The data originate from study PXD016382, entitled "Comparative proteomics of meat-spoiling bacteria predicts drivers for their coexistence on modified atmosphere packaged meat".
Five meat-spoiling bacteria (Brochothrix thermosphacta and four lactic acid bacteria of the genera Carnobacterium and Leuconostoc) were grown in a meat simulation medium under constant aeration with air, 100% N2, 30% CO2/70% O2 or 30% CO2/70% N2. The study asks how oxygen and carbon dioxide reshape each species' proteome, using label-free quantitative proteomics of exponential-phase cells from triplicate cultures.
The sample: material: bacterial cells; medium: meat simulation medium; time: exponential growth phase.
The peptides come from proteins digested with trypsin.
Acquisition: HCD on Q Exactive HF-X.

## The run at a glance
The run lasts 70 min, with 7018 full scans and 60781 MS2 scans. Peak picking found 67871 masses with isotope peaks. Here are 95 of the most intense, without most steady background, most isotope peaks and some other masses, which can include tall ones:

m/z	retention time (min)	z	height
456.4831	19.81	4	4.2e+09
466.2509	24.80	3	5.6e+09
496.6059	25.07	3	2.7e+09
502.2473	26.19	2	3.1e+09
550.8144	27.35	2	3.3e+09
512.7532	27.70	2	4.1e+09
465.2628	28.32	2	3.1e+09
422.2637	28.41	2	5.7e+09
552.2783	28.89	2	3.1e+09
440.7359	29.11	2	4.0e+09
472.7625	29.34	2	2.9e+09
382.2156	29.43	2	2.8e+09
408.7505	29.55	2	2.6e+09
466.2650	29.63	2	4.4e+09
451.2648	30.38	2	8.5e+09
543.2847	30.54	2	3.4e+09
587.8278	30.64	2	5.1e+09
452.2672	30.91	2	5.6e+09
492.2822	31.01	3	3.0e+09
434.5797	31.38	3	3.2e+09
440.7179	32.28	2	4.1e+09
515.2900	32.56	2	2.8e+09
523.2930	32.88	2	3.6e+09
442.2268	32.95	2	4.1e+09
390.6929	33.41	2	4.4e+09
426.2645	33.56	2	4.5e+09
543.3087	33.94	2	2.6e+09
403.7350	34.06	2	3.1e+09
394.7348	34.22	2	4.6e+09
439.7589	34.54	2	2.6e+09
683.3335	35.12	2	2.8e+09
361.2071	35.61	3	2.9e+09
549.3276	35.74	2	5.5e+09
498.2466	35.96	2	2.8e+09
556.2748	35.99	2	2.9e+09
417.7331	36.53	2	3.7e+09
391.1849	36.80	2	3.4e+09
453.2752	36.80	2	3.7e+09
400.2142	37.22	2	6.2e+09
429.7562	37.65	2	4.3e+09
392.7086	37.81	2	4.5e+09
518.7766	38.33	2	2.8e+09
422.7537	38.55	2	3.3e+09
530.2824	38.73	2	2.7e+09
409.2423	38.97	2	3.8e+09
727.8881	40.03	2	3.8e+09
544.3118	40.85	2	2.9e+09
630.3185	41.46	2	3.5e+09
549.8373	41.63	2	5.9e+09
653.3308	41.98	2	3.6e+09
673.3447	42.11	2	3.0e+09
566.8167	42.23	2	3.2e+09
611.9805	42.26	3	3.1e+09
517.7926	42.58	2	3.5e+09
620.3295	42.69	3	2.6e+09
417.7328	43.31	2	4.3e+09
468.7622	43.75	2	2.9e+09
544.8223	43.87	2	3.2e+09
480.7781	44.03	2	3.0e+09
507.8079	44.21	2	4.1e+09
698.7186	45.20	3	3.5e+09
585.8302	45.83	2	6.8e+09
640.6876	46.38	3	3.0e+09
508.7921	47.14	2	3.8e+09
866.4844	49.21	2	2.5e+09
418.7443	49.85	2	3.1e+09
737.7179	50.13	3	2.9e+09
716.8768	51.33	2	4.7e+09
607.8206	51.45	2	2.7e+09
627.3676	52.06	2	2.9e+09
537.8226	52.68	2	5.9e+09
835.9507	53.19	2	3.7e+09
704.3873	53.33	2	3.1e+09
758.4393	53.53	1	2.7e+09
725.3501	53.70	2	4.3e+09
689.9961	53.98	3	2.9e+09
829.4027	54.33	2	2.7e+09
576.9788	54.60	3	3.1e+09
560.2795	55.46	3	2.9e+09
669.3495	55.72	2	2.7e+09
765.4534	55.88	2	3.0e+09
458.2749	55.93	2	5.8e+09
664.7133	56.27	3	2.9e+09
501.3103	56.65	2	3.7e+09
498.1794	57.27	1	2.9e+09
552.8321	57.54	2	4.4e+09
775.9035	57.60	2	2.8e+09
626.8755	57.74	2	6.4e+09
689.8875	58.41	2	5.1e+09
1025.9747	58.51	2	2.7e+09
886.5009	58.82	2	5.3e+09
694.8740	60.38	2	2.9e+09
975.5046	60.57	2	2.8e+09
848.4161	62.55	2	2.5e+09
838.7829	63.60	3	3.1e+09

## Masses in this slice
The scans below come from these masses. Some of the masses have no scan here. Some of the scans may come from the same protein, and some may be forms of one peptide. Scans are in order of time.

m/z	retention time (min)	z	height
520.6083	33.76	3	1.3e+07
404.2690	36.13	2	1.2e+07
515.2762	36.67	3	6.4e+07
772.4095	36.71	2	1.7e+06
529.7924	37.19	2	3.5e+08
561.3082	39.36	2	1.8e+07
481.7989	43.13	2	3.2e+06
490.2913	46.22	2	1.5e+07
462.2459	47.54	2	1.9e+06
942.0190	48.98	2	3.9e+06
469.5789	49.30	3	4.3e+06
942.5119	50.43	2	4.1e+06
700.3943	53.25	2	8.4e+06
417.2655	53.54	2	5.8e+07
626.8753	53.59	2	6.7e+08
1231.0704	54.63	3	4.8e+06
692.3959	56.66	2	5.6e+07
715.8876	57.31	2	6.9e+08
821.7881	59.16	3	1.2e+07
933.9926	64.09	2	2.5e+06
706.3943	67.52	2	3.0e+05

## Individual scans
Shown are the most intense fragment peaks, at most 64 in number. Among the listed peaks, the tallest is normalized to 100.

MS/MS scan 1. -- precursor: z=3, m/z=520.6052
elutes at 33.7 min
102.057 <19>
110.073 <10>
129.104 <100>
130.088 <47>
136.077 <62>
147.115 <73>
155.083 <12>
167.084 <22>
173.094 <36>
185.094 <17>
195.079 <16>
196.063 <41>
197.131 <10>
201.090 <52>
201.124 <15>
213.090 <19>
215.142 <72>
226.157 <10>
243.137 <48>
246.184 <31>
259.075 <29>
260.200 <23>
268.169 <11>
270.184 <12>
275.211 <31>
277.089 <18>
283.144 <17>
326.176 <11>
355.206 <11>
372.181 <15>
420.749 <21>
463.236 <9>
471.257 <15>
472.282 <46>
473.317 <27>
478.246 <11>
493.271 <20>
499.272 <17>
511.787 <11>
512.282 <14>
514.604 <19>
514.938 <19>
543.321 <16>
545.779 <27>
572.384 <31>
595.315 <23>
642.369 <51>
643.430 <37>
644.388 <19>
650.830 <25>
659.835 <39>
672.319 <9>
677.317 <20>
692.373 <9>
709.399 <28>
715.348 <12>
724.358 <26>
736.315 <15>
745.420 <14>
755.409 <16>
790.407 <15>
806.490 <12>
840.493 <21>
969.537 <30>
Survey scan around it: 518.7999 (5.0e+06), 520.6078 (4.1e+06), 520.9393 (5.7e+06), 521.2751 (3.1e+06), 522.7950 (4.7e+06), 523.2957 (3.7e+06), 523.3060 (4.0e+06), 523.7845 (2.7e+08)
Best match: EM[+15.9949]PKDHYAVGGVLK (prob. 90%)
From: Tautomerase (KII88_01000, A0AB35FWP9)
Explained peaks:
m/z 102.06: a1
m/z 110.07: imm(H)
m/z 129.10: y1-H2O
m/z 130.09: y1-NH3
m/z 136.08: imm(Y)
m/z 147.12: y1
m/z 213.09: b2-CH4SO
m/z 259.08: b2-H2O
m/z 260.20: y2
m/z 270.18: GVL internal
m/z 277.09: b2
m/z 472.28: y9++
m/z 473.32: y5
m/z 478.25: PKDH internal
m/z 499.27: parent-CH4SO+++
m/z 514.60: parent-H2O+++
m/z 514.94: parent-NH3+++
m/z 572.38: y6
m/z 642.37: y12++
m/z 643.43: y7
m/z 736.32: b6-H2O
m/z 806.49: y8

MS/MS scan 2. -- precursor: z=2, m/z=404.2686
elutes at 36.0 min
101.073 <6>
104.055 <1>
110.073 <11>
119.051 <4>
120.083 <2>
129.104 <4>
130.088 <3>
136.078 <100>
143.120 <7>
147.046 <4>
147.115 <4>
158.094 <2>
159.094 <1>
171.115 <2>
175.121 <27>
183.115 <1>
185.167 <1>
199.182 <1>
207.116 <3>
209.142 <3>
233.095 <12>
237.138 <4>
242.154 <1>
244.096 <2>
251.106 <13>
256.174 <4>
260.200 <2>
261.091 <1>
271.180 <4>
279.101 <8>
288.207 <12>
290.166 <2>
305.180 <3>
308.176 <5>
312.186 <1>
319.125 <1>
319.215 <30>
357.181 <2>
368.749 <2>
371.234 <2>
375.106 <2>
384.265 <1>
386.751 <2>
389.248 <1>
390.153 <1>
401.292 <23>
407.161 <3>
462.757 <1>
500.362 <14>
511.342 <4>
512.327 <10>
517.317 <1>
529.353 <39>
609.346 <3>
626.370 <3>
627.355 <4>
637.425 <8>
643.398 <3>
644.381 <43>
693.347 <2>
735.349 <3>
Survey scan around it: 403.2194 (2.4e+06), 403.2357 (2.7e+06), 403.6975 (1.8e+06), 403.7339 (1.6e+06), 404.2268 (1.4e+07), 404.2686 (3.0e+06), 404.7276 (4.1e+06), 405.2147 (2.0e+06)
Best match: AVHVILR (prob. 99%)
From: Tautomerase (KII88_01000, A0AB35FWP9)
Explained peaks:
m/z 110.07: imm(H)
m/z 143.12: a2
m/z 158.09: y1-NH3
m/z 171.12: b2
m/z 175.12: y1
m/z 271.18: y2-NH3
m/z 288.21: y2
m/z 290.17: b3-H2O
m/z 308.18: b3
m/z 319.22: y5++
m/z 368.75: y6++
m/z 384.27: y3-NH3
m/z 401.29: y3
m/z 500.36: y4
m/z 637.43: y5

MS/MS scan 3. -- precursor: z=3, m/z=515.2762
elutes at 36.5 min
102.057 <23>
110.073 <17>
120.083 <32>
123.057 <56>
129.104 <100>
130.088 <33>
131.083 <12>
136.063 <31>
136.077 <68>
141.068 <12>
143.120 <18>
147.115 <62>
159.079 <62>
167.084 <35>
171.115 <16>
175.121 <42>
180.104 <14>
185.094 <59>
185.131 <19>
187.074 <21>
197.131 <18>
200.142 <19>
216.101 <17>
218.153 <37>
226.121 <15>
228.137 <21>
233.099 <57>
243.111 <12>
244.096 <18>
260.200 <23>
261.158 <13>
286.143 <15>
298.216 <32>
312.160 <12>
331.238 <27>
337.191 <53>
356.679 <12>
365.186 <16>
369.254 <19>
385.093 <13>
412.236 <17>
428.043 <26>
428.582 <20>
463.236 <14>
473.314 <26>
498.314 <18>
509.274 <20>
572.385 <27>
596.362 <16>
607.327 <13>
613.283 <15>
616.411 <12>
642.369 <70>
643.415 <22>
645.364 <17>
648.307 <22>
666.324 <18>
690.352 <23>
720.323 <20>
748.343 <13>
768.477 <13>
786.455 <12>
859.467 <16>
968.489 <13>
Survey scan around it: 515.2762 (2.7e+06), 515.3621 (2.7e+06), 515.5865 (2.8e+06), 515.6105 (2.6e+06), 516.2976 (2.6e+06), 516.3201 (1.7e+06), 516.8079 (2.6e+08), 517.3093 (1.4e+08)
Compared with scan 1, the neutral mass is about 15.99 Da lighter. The peaks in common include that scan's y1, y2, y5, y6, y7 and y12++.
Best match: EMPKDHYAVGGVLK (prob. 90%)
From: Tautomerase (KII88_01000, A0AB35FWP9)
Explained peaks:
m/z 102.06: a1
m/z 110.07: imm(H)
m/z 129.10: y1-H2O
m/z 130.09: y1-NH3
m/z 136.08: imm(Y)
m/z 147.12: y1
m/z 228.14: AVG internal
m/z 233.10: a2
m/z 260.20: y2
m/z 428.58: y12+++
m/z 473.31: y5
m/z 509.27: parent-H2O+++
m/z 572.39: y6
m/z 642.37: y12++
m/z 643.42: y7
m/z 690.35: b13-H2O++
m/z 720.32: b6-H2O
Likely interfering peptide: DAGNAFDQEAIAHGK (3+), giving b2 187.07, b3 244.10, y4 412.24, y6 596.36, y9 968.49

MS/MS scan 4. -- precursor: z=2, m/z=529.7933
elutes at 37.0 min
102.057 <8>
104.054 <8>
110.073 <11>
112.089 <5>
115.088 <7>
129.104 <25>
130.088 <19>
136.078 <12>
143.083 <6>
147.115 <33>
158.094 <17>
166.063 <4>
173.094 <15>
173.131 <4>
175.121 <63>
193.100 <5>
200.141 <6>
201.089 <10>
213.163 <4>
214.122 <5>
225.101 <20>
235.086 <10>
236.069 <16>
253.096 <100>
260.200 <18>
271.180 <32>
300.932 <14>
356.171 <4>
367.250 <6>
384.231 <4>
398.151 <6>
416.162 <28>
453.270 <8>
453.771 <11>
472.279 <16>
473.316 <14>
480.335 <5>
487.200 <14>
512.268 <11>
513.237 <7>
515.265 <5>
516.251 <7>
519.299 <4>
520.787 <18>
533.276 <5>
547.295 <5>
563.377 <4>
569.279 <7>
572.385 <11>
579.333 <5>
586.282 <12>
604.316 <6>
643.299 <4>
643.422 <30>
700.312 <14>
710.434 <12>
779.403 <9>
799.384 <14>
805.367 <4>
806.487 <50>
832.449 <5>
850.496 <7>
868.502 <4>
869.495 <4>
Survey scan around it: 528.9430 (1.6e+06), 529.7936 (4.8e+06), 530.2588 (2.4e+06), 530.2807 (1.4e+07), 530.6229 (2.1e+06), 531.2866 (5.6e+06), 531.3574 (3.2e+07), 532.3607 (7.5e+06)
Relative to scan 3, this peptide measures about 485.23 Da lighter. Shared peaks include scan 3's y1, y2, y5, y6 and y7.
Best match: DHYAVGGVLK (prob. 99%)
From: Tautomerase (KII88_01000, A0AB35FWP9)
Explained peaks:
m/z 110.07: imm(H)
m/z 129.10: y1-H2O
m/z 130.09: y1-NH3
m/z 136.08: imm(Y)
m/z 147.12: y1
m/z 213.16: VL internal
m/z 214.12: VGG internal
m/z 225.10: a2
m/z 235.09: b2-H2O
m/z 253.10: b2
m/z 260.20: y2
m/z 398.15: b3-H2O
m/z 416.16: b3
m/z 472.28: y9++
m/z 473.32: y5
m/z 487.20: b4
m/z 520.79: parent-H2O++
m/z 572.39: y6
m/z 643.42: y7
m/z 700.31: b7
m/z 799.38: b8
m/z 806.49: y8

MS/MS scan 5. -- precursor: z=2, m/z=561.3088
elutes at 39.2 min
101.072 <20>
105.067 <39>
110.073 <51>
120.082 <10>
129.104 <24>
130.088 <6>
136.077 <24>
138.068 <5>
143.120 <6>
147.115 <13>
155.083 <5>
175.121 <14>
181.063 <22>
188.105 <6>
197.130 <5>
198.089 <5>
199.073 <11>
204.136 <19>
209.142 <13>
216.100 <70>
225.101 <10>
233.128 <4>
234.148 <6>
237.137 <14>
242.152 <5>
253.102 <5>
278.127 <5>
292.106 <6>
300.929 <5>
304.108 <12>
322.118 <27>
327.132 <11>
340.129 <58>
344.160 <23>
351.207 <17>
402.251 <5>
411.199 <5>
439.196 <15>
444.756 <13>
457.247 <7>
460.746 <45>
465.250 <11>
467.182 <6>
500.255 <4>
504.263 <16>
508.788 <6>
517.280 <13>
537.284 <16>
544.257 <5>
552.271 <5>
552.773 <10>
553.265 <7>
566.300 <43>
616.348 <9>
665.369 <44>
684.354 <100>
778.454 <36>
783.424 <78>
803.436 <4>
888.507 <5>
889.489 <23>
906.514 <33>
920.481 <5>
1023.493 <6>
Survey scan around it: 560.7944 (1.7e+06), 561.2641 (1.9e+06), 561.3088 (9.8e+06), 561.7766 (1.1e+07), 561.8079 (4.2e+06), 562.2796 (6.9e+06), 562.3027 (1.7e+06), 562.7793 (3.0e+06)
Best match: SQQLVTNFGK (prob. 99%)
From: CDP-diacylglycerol--glycerol-3-phosphate 3-phosphatidyltransferase (pgsA, A0AB35FY92)
Explained peaks:
m/z 101.07: imm(Q)
m/z 120.08: imm(F)
m/z 129.10: y1-H2O
m/z 130.09: y1-NH3
m/z 147.12: y1
m/z 188.11: a2
m/z 198.09: b2-H2O
m/z 199.07: b2-NH3
m/z 204.14: y2
m/z 216.10: b2
m/z 327.13: b3-NH3
m/z 344.16: b3
m/z 351.21: y3
m/z 444.76: y8-H2O++
m/z 457.25: b4
m/z 465.25: y4
m/z 508.79: y9-H2O++
m/z 566.30: y5
m/z 665.37: y6
m/z 778.45: y7
m/z 888.51: y8-H2O
m/z 889.49: y8-NH3
m/z 906.51: y8
Likely interfering peptide: DSHVFNTFR (2+), giving y1 175.12, b3 340.13, b4 439.20, y4 537.28, y5 684.35, y6 783.42, y7 920.48

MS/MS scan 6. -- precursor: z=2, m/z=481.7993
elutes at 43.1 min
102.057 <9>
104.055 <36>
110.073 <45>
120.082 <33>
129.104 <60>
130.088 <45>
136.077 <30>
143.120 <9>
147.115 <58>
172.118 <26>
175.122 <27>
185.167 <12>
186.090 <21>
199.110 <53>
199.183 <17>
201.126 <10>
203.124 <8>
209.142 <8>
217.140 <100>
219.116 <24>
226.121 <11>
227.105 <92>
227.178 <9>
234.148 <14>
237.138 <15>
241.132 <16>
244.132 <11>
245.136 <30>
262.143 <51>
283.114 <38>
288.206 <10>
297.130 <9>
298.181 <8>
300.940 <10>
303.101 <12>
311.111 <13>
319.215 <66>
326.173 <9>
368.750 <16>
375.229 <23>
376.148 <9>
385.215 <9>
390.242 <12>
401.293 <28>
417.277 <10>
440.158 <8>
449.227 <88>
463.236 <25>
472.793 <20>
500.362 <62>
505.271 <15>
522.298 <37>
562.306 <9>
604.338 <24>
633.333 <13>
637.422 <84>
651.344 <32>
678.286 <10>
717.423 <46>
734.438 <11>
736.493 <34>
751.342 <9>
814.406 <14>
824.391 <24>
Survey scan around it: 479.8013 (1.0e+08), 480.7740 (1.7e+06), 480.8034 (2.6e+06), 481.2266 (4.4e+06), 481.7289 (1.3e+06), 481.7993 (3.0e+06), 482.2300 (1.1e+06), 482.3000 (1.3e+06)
Best match: [+26.0157]-EAVHVILR (prob. 35%)
From: Tautomerase (KII88_01000, A0AB35FWP9), if the peptide is right
Explained peaks:
m/z 102.06: imm(E)
m/z 110.07: imm(H)
m/z 175.12: y1
m/z 199.11: a2
m/z 227.11: b2
m/z 288.21: y2
m/z 298.18: a3
m/z 319.22: y5++
m/z 326.17: b3
m/z 368.75: y6++
m/z 401.29: y3
m/z 463.24: b4
m/z 472.79: parent-H2O++
m/z 500.36: y4
m/z 562.31: b5
m/z 637.42: y5
m/z 736.49: y6

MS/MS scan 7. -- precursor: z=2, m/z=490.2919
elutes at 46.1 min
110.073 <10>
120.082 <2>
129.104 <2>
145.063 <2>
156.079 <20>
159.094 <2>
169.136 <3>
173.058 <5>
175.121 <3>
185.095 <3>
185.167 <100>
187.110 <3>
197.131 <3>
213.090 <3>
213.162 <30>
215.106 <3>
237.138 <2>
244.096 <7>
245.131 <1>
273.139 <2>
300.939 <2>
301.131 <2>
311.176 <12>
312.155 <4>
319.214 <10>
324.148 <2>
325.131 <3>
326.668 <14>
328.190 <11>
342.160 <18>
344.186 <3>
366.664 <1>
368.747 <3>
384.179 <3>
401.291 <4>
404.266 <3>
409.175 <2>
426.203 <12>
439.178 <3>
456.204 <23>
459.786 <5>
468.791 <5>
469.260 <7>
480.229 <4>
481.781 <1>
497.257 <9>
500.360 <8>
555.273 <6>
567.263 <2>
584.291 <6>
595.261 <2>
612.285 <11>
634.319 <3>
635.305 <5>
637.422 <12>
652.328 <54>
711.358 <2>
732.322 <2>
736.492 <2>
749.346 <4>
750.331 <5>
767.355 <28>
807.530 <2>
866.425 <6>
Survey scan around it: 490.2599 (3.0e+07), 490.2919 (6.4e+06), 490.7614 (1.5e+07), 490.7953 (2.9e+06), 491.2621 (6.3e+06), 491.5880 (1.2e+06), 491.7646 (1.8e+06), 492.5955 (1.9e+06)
Best match: [+43.0058]-EAVHVILR (prob. 40%)
From: Tautomerase (KII88_01000, A0AB35FWP9), if the peptide is right
Explained peaks:
m/z 110.07: imm(H)
m/z 145.06: a1
m/z 173.06: b1
m/z 175.12: y1
m/z 244.10: b2
m/z 319.21: y5++
m/z 368.75: y6++
m/z 401.29: y3
m/z 404.27: y7++
m/z 480.23: b4
m/z 481.78: parent-NH3++
m/z 500.36: y4
m/z 637.42: y5
m/z 736.49: y6
m/z 807.53: y7

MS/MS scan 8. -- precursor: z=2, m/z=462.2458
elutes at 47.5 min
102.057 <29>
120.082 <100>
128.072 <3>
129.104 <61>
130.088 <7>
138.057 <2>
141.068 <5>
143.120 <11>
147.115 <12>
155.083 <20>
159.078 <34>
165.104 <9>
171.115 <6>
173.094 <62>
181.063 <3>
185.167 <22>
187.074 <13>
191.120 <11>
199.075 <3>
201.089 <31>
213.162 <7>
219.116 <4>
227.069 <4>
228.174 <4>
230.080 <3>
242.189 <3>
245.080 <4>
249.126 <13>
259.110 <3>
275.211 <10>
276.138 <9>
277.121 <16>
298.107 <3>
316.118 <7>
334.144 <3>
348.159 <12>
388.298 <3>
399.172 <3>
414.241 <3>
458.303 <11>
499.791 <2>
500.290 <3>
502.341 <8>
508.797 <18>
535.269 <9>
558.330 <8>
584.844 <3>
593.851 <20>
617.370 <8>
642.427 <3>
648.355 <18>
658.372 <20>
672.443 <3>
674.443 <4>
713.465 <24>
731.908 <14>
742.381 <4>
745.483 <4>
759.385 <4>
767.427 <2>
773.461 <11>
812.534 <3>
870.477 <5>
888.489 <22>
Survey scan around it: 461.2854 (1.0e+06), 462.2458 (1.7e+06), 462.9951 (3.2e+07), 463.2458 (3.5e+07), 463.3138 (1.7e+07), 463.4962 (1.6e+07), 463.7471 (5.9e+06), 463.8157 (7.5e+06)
Best match: FQISWSR (prob. 80%)
From: Glycoside hydrolase family 1 protein (KII88_00225, A0AB35FWC5), if the peptide is right
Explained peaks:
m/z 120.08: imm(F)
m/z 259.11: b2-NH3
m/z 276.14: b2
m/z 535.27: y4
m/z 648.36: y5
m/z 759.39: y6-NH3

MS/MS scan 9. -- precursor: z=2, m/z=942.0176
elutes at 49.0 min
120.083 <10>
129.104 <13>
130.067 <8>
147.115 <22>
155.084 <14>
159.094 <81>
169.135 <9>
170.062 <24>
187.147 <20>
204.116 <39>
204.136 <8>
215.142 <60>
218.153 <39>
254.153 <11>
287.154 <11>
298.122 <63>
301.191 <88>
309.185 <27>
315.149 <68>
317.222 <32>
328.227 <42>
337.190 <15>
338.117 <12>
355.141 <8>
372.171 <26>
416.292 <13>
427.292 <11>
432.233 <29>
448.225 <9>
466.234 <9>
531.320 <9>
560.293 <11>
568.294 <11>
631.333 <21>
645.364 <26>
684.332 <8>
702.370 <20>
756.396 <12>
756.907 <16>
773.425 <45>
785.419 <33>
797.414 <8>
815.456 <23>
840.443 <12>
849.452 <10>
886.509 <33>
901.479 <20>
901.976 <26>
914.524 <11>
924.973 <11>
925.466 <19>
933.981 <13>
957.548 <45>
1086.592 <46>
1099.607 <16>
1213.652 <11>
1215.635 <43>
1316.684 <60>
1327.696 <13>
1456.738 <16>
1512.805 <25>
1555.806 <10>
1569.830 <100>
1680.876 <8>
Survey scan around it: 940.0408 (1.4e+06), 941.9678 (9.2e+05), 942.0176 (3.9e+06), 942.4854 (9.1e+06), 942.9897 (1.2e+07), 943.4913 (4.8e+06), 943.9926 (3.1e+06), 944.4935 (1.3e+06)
Best match: TLIVENNGQVLAAQMPGK (prob. 99%)
From: CDP-diacylglycerol--glycerol-3-phosphate 3-phosphatidyltransferase (pgsA, A0AB35FY92)
Explained peaks:
m/z 129.10: y1-H2O
m/z 147.12: y1
m/z 187.15: a2
m/z 204.14: y2
m/z 215.14: b2
m/z 301.19: y3
m/z 328.23: b3
m/z 432.23: y4
m/z 560.29: y5
m/z 631.33: y6
m/z 702.37: y7
m/z 815.46: y8
m/z 914.52: y9
m/z 1099.61: y11
m/z 1213.65: y12
m/z 1327.70: y13
m/z 1456.74: y14
m/z 1555.81: y15
Likely interfering peptide: WQGPVTEEAIQNDVVAK (2+), giving y2 218.15, b2 315.15, y3 317.22, b3 372.17, y4 416.29, y5 531.32, b5 568.29, y6 645.36, y7 773.43, y8 886.51, y9 957.55, y10 1086.59, y11 1215.64, y12 1316.68, y14 1512.81, y15 1569.83

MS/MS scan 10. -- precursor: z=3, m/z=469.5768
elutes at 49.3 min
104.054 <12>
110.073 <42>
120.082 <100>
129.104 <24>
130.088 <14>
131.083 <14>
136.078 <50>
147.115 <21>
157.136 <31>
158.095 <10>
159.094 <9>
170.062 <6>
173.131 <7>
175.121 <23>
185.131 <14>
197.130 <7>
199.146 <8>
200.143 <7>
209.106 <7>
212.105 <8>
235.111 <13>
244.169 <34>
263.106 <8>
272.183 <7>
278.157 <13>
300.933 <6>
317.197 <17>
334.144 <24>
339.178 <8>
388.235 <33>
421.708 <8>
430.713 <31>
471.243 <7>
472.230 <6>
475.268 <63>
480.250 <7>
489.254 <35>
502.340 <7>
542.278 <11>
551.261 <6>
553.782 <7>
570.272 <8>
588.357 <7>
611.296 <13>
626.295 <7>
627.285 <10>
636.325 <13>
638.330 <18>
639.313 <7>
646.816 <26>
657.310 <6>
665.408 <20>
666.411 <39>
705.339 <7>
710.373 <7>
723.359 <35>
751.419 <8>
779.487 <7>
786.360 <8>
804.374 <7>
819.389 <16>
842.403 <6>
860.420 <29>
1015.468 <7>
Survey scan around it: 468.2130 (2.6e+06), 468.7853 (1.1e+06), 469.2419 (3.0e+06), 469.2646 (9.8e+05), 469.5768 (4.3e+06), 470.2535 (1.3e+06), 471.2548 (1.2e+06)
Best match: IADFVHSFPNMK as its M+1 isotope (prob. 99%)
From: Glycoside hydrolase family 1 protein (KII88_00225, A0AB35FWC5)
Explained peaks:
m/z 104.05: imm(M)
m/z 110.07: imm(H)
m/z 120.08: imm(F)
m/z 129.10: y1-H2O
m/z 130.09: y1-NH3
m/z 147.12: y1
m/z 157.14: a2
m/z 185.13: b2
m/z 212.11: PN internal
m/z 235.11: SF internal
m/z 263.11: DF internal
m/z 278.16: y2
m/z 334.14: ADF internal
m/z 421.71: y7-H2O++
m/z 430.71: y7++
m/z 471.24: y8-H2O++
m/z 472.23: y4-NH3
m/z 480.25: y8++
m/z 489.25: y4
m/z 553.78: y9++
m/z 611.30: y10++
m/z 636.33: y5
m/z 646.82: y11++
m/z 723.36: y6
m/z 842.40: y7-H2O
m/z 860.42: y7

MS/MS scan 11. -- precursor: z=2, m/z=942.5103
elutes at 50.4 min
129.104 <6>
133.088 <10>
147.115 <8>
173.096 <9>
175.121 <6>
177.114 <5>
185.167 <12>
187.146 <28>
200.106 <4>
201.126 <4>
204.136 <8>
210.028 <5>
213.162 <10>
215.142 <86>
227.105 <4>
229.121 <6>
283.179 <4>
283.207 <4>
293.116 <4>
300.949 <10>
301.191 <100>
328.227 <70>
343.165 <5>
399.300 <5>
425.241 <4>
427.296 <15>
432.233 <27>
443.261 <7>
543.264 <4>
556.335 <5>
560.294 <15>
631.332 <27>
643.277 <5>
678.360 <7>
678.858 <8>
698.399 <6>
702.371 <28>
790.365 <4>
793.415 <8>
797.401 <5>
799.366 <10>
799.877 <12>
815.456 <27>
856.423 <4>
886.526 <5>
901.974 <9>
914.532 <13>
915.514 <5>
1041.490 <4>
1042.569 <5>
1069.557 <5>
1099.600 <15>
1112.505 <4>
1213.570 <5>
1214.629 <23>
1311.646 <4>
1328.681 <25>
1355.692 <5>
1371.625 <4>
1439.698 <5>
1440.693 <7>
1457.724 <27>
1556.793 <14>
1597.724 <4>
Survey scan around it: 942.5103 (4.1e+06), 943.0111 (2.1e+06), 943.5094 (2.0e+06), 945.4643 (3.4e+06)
Compared with scan 9, this peptide measures about 0.99 Da heavier. Recurring here: scan 9's y3, y4, y5, y6, y7, y8, y9 and y11. Moved by the same mass: that scan's y12 to 1214.63, y13 to 1328.68, y14 to 1457.72, y15 to 1556.79.
Best match: TLIVENN[+0.9840]GQVLAAQMPGK (prob. 99%)
From: CDP-diacylglycerol--glycerol-3-phosphate 3-phosphatidyltransferase (pgsA, A0AB35FY92)
Explained peaks:
m/z 129.10: y1-H2O
m/z 147.12: y1
m/z 185.17: IV-CO internal
m/z 187.15: a2
m/z 200.11: AQ internal
m/z 201.13: VE-CO internal
m/z 204.14: y2
m/z 213.16: IV internal
m/z 215.14: b2
m/z 229.12: VE internal
m/z 283.18: y3-H2O
m/z 301.19: y3
m/z 328.23: b3
m/z 343.17: VEN internal
m/z 399.30: a4
m/z 427.30: b4
m/z 432.23: y4
m/z 543.26: y5-NH3
m/z 556.34: b5
m/z 560.29: y5
m/z 631.33: y6
m/z 702.37: y7
m/z 815.46: y8
m/z 914.53: y9
m/z 1069.56: b10
m/z 1099.60: y11
m/z 1214.63: y12
m/z 1311.65: y13-NH3
m/z 1328.68: y13
m/z 1440.69: y14-NH3
m/z 1457.72: y14
m/z 1556.79: y15

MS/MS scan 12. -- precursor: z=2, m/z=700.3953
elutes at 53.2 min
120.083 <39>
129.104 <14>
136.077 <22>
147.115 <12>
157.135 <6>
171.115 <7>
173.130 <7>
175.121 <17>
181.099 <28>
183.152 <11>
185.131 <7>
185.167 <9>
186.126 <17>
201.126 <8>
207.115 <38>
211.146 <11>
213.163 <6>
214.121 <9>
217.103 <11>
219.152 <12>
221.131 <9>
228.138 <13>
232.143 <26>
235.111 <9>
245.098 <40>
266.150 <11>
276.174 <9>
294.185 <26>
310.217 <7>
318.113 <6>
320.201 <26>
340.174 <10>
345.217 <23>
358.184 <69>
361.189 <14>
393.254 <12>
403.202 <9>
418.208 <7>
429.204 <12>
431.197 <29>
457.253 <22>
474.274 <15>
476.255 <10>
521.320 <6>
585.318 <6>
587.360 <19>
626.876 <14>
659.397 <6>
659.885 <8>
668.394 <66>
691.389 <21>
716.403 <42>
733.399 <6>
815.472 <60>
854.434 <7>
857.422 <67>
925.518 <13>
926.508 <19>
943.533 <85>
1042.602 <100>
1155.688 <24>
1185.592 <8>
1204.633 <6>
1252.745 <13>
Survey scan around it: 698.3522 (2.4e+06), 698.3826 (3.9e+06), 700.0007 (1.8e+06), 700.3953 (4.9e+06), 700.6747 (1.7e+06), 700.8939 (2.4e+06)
Best match: M[+15.9949]PIVQVELLEGR (prob. 99%)
From: Tautomerase (KII88_01000, A0AB35FWP9)
Explained peaks:
m/z 175.12: y1
m/z 181.10: b2-CH4SO
m/z 183.15: PI-CO internal
m/z 185.17: IV-CO internal
m/z 211.15: PI internal
m/z 213.16: IV internal
m/z 217.10: a2
m/z 228.14: VQ internal
m/z 232.14: y2
m/z 245.10: b2
m/z 294.19: b3-CH4SO
m/z 310.22: PIV internal
m/z 340.17: b3-H2O
m/z 358.18: b3
m/z 361.19: y3
m/z 393.25: b4-CH4SO
m/z 457.25: b4
m/z 474.27: y4
m/z 585.32: b5
m/z 587.36: y5
m/z 626.88: y11++
m/z 668.39: parent-CH4SO++
m/z 691.39: parent-H2O++
m/z 716.40: y6
m/z 815.47: y7
m/z 925.52: y8-H2O
m/z 926.51: b8
m/z 943.53: y8
m/z 1042.60: y9
m/z 1155.69: y10
m/z 1252.75: y11

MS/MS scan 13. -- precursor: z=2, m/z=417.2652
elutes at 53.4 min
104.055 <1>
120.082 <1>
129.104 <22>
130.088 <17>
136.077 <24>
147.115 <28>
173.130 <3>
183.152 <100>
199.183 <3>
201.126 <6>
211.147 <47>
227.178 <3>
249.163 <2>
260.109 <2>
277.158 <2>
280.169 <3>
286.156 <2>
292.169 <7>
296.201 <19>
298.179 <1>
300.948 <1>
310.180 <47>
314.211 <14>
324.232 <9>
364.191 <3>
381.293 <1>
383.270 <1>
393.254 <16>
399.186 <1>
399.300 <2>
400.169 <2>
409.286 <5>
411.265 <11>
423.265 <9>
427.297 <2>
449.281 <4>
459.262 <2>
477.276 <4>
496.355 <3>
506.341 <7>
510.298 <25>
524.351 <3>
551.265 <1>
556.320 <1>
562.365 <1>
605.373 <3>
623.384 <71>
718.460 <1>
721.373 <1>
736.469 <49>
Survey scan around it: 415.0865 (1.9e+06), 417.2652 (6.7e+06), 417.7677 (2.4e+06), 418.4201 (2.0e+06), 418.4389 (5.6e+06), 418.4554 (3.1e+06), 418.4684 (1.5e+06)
Best match: SLLPLYK (prob. 60%) or ILSPLYK (prob. 10%)
Explained peaks, taking the likeliest candidate:
m/z 129.10: y1-H2O
m/z 130.09: y1-NH3
m/z 136.08: imm(Y)
m/z 147.12: y1
m/z 173.13: a2
m/z 201.13: b2
m/z 292.17: y2-H2O
m/z 296.20: b3-H2O
m/z 310.18: y2
m/z 314.21: b3
m/z 324.23: LLP internal
m/z 383.27: a4
m/z 393.25: b4-H2O
m/z 411.27: b4
m/z 423.27: y3
m/z 496.36: a5
m/z 506.34: b5-H2O
m/z 524.35: b5

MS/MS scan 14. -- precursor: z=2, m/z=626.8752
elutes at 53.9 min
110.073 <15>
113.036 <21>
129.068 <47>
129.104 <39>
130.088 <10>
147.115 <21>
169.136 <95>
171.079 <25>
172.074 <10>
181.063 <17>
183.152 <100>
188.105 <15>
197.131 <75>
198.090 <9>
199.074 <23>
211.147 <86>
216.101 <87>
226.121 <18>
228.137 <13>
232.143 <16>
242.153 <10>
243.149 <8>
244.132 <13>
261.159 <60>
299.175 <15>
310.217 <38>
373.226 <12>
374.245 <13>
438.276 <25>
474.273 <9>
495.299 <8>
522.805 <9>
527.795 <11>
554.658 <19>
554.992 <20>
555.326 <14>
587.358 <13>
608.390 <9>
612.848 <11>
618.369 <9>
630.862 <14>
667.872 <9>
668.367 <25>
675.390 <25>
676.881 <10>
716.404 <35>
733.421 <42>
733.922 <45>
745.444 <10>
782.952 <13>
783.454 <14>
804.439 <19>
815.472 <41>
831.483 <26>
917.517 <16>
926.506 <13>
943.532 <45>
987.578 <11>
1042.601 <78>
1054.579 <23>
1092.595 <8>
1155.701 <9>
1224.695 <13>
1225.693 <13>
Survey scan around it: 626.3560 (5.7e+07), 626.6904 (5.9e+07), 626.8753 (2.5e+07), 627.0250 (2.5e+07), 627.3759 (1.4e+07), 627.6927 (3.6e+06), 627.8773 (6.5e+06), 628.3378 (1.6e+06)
Against scan 12, this peptide measures about 147.04 Da lighter. Shared peaks include scan 12's y2, y4, y5, y6, y7, y8 and y9. Moved by the same mass: that scan's b3 to 211.15 (b2 here), b4 to 310.22 (b3 here), b5 to 438.28 (b4 here).
Best match: PIVQVELLEGR (prob. 99%)
From: Tautomerase (KII88_01000, A0AB35FWP9)
Explained peaks:
m/z 183.15: a2
m/z 211.15: b2
m/z 232.14: y2
m/z 310.22: b3
m/z 438.28: b4
m/z 474.27: y4
m/z 587.36: y5
m/z 716.40: y6
m/z 815.47: y7
m/z 926.51: y8-NH3
m/z 943.53: y8
m/z 1042.60: y9
Likely interfering peptide: TNPVIQGIHLEGPFINK (3+), giving y1 147.12, b2 216.10, y2 261.16, y3 374.25, y5 618.37, y6 675.39, y7 804.44, y8 917.52, y9 1054.58, y11 1224.70

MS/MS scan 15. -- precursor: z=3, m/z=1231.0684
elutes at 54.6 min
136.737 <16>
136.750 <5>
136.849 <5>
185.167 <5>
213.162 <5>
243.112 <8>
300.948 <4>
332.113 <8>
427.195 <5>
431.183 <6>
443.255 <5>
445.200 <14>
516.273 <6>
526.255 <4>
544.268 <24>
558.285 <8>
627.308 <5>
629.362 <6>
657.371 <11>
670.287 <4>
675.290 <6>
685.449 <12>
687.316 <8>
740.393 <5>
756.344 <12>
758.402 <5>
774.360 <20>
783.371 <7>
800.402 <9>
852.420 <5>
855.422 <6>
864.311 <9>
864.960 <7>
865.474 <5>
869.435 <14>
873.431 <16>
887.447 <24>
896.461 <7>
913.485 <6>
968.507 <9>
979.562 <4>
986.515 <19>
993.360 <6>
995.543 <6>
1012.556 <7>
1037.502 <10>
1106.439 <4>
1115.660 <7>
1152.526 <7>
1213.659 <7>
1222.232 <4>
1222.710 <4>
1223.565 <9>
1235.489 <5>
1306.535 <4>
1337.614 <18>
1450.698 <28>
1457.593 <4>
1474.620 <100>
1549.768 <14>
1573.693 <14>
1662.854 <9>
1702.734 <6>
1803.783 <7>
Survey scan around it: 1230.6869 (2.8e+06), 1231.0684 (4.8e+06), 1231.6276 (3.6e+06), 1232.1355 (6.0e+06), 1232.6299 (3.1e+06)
Best match: unidentified

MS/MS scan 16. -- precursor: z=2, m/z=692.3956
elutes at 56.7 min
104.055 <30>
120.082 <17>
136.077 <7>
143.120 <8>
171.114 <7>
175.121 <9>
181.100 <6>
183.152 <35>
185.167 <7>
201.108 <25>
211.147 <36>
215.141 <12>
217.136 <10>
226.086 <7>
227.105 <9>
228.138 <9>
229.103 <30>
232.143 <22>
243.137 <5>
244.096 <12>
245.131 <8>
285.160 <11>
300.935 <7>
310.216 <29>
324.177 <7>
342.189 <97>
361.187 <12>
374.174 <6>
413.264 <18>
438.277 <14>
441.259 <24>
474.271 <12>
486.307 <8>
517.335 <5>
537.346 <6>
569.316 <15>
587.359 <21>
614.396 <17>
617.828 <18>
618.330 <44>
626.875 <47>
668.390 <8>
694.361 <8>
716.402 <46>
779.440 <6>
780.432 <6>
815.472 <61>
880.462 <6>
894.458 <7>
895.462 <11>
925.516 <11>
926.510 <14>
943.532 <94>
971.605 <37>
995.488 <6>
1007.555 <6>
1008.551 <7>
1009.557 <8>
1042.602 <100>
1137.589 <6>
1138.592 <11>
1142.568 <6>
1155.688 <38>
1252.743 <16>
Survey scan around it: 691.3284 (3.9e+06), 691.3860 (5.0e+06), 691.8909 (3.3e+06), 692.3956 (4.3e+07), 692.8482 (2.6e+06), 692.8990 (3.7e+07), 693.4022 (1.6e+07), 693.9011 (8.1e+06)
Compared with scan 12, the neutral mass is about 16.00 Da lighter. The peaks in common include scan 12's y5, y6, y7, y8, y9, y10, y11 and y11++. Moved by the same mass: scan 12's b2 to 229.10, b3 to 342.19, b4 to 441.26, b5 to 569.32.
Best match: MPIVQVELLEGR (prob. 99%)
From: Tautomerase (KII88_01000, A0AB35FWP9)
Explained peaks:
m/z 104.06: imm(M)
m/z 175.12: y1
m/z 183.15: PI-CO internal
m/z 201.11: a2
m/z 211.15: PI internal
m/z 215.14: EL-CO internal
m/z 228.14: VQ internal
m/z 229.10: b2
m/z 232.14: y2
m/z 243.14: EL internal
m/z 310.22: PIV internal
m/z 324.18: b3-H2O
m/z 342.19: b3
m/z 361.19: y3
m/z 413.26: a4
m/z 438.28: PIVQ internal
m/z 441.26: b4
m/z 474.27: y4
m/z 537.35: PIVQV internal
m/z 569.32: b5
m/z 587.36: y5
m/z 626.88: y11++
m/z 668.39: b6
m/z 716.40: y6
m/z 815.47: y7
m/z 925.52: y8-H2O
m/z 926.51: y8-NH3
m/z 943.53: y8
m/z 1042.60: y9
m/z 1155.69: y10
m/z 1252.74: y11

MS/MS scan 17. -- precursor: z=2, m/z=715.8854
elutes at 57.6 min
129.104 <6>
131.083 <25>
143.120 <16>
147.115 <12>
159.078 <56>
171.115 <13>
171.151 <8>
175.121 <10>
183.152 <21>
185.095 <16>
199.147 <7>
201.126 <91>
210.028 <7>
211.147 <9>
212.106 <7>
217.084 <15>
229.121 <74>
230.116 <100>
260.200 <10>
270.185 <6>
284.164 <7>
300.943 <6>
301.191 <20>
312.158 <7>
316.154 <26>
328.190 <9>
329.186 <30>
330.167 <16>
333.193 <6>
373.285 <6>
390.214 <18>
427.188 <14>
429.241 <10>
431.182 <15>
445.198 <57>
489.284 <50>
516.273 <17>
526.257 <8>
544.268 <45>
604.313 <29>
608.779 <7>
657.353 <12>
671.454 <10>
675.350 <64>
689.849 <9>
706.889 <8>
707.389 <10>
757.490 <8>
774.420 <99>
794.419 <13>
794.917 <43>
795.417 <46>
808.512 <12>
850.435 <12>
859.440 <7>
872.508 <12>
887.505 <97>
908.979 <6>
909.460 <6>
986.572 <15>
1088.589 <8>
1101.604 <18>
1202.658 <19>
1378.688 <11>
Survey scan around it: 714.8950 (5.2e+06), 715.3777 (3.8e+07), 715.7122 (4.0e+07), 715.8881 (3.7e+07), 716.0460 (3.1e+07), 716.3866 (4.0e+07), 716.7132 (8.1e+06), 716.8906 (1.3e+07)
Best match: DITDVIVADVGASR (prob. 99%)
From: Tautomerase (KII88_01000, A0AB35FWP9)
Explained peaks:
m/z 131.08: AS-CO internal
m/z 143.12: VA-CO internal
m/z 159.08: AS internal
m/z 171.12: VA internal
m/z 175.12: y1
m/z 201.13: a2
m/z 217.08: TD internal
m/z 229.12: b2
m/z 312.16: b3-H2O
m/z 316.15: TDV internal
m/z 328.19: DVI internal
m/z 330.17: b3
m/z 333.19: y3
m/z 390.21: y4
m/z 427.19: b4-H2O
m/z 429.24: ITDV internal
m/z 445.20: b4
m/z 489.28: y5
m/z 516.27: a5
m/z 526.26: b5-H2O
m/z 544.27: b5
m/z 604.31: y6
m/z 657.35: b6
m/z 675.35: y7
m/z 774.42: y8
m/z 887.51: y9
m/z 986.57: y10
m/z 1101.60: y11
m/z 1202.66: y12

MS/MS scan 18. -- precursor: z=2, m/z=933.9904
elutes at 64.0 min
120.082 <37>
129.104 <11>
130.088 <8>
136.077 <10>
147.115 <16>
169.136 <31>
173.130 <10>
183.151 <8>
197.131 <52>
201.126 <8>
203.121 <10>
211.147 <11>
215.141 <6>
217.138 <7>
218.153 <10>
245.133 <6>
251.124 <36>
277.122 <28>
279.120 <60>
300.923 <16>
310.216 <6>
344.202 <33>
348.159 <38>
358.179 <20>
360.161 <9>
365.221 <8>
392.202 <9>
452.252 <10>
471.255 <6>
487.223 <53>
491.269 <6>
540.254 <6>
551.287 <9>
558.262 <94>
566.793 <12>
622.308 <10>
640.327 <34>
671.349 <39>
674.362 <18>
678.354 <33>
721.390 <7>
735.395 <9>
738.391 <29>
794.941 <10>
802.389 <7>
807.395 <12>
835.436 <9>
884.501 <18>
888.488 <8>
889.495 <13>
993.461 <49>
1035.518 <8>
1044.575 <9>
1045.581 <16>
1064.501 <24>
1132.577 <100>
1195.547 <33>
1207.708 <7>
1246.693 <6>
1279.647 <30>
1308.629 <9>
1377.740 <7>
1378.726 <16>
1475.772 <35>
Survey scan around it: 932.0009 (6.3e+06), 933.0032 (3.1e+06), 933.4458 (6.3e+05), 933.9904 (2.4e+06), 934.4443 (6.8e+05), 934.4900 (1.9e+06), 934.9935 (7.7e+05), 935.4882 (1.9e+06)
Best match: FMLPVFPAENGIGAFEK (prob. 99%)
From: Glycoside hydrolase family 1 protein (KII88_00225, A0AB35FWC5)
Explained peaks:
m/z 120.08: imm(F)
m/z 129.10: y1-H2O
m/z 130.09: y1-NH3
m/z 147.12: y1
m/z 169.14: PV-CO internal
m/z 183.15: LP-CO internal
m/z 197.13: PV internal
m/z 211.15: LP internal
m/z 217.14: ML-CO internal
m/z 245.13: ML internal
m/z 251.12: a2
m/z 277.12: FE internal
m/z 279.12: b2
m/z 310.22: LPV internal
m/z 344.20: PVF internal
m/z 348.16: AFE internal
m/z 392.20: b3
m/z 471.26: b4-H2O
m/z 551.29: y5
m/z 566.79: y11++
m/z 640.33: y12++
m/z 721.39: y7
m/z 735.40: b6
m/z 738.39: y14++
m/z 794.94: y15++
m/z 835.44: y8
m/z 1035.52: y10
m/z 1132.58: y11
m/z 1279.65: y12
m/z 1378.73: y13
m/z 1475.77: y14

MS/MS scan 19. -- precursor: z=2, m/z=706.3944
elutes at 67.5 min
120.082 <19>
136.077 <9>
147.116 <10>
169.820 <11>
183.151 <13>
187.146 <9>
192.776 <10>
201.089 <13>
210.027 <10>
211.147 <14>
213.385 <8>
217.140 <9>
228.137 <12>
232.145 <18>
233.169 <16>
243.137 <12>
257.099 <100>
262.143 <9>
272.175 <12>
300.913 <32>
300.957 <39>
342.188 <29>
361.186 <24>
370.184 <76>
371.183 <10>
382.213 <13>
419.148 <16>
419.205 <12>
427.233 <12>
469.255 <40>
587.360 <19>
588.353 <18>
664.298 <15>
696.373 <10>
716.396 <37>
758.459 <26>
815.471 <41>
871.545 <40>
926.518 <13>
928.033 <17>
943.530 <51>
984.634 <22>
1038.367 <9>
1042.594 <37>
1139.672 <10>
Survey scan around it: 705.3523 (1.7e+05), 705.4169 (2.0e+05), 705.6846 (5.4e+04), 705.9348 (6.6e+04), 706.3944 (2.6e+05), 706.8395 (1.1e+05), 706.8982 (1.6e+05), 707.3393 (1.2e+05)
Against scan 16, this peptide measures about 28.00 Da heavier. Recurring here: scan 16's y2, y3, y5, y6, y7, y8 and y9. Shifted by that mass: that scan's b2 to 257.10, b3 to 370.18, b4 to 469.26, b6 to 696.37.
Best match: [+27.9949]-MPIVQVELLEGR (prob. 85%)
From: Tautomerase (KII88_01000, A0AB35FWP9)
Explained peaks:
m/z 183.15: PI-CO internal
m/z 211.15: PI internal
m/z 228.14: VQ internal
m/z 232.15: y2
m/z 243.14: EL internal
m/z 257.10: b2
m/z 342.19: a3
m/z 361.19: y3
m/z 370.18: b3
m/z 469.26: b4
m/z 587.36: y5
m/z 696.37: b6
m/z 716.40: y6
m/z 815.47: y7
m/z 926.52: y8-NH3
m/z 943.53: y8
m/z 1042.59: y9

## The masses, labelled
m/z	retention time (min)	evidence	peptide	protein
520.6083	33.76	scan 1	EM[+15.9949]PKDHYAVGGVLK	Tautomerase (A0AB35FWP9)
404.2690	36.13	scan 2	AVHVILR	Tautomerase (A0AB35FWP9)
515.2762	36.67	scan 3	EMPKDHYAVGGVLK	Tautomerase (A0AB35FWP9)
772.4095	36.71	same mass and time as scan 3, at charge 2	EMPKDHYAVGGVLK	Tautomerase (A0AB35FWP9)
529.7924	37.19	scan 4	DHYAVGGVLK	Tautomerase (A0AB35FWP9)
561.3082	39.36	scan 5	SQQLVTNFGK	pgsA
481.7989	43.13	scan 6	[+26.0157]-EAVHVILR (only a guess)	Tautomerase (A0AB35FWP9), if the peptide is right
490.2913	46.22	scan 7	[+43.0058]-EAVHVILR (only a guess)	Tautomerase (A0AB35FWP9), if the peptide is right
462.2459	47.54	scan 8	FQISWSR (uncertain)	Glycoside hydrolase family 1 protein (A0AB35FWC5), if the peptide is right
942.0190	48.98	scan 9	TLIVENNGQVLAAQMPGK	pgsA
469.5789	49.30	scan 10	IADFVHSFPNMK as its M+1 isotope	Glycoside hydrolase family 1 protein (A0AB35FWC5)
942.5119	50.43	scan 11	TLIVENN[+0.9840]GQVLAAQMPGK	pgsA
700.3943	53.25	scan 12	M[+15.9949]PIVQVELLEGR	Tautomerase (A0AB35FWP9)
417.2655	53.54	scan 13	SLLPLYK (uncertain)	-
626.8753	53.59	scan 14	PIVQVELLEGR	Tautomerase (A0AB35FWP9)
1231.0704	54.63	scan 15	unknown	-
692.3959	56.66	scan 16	MPIVQVELLEGR	Tautomerase (A0AB35FWP9)
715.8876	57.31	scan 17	DITDVIVADVGASR	Tautomerase (A0AB35FWP9)
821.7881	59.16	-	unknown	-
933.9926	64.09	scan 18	FMLPVFPAENGIGAFEK	Glycoside hydrolase family 1 protein (A0AB35FWC5)
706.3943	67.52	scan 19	[+27.9949]-MPIVQVELLEGR	Tautomerase (A0AB35FWP9)

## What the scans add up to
- Scans 1, 2, 3, 4, 12, 14, 16, 17 and 19: 6 peptides of Tautomerase (KII88_01000, A0AB35FWP9). These scans cover residues 1-12, 23-36 and 38-58 of its 61 residues. Scans 6 and 7 may belong here too.
- Scans 5, 9 and 11: 2 peptides of CDP-diacylglycerol--glycerol-3-phosphate 3-phosphatidyltransferase (pgsA, A0AB35FY92). These scans cover residues 65-74 and 118-135 of its 193 residues.
- Scans 10 and 18: 2 peptides of Glycoside hydrolase family 1 protein (KII88_00225, A0AB35FWC5). These scans cover residues 198-209 and 347-363 of its 460 residues. Scan 8 may belong here too.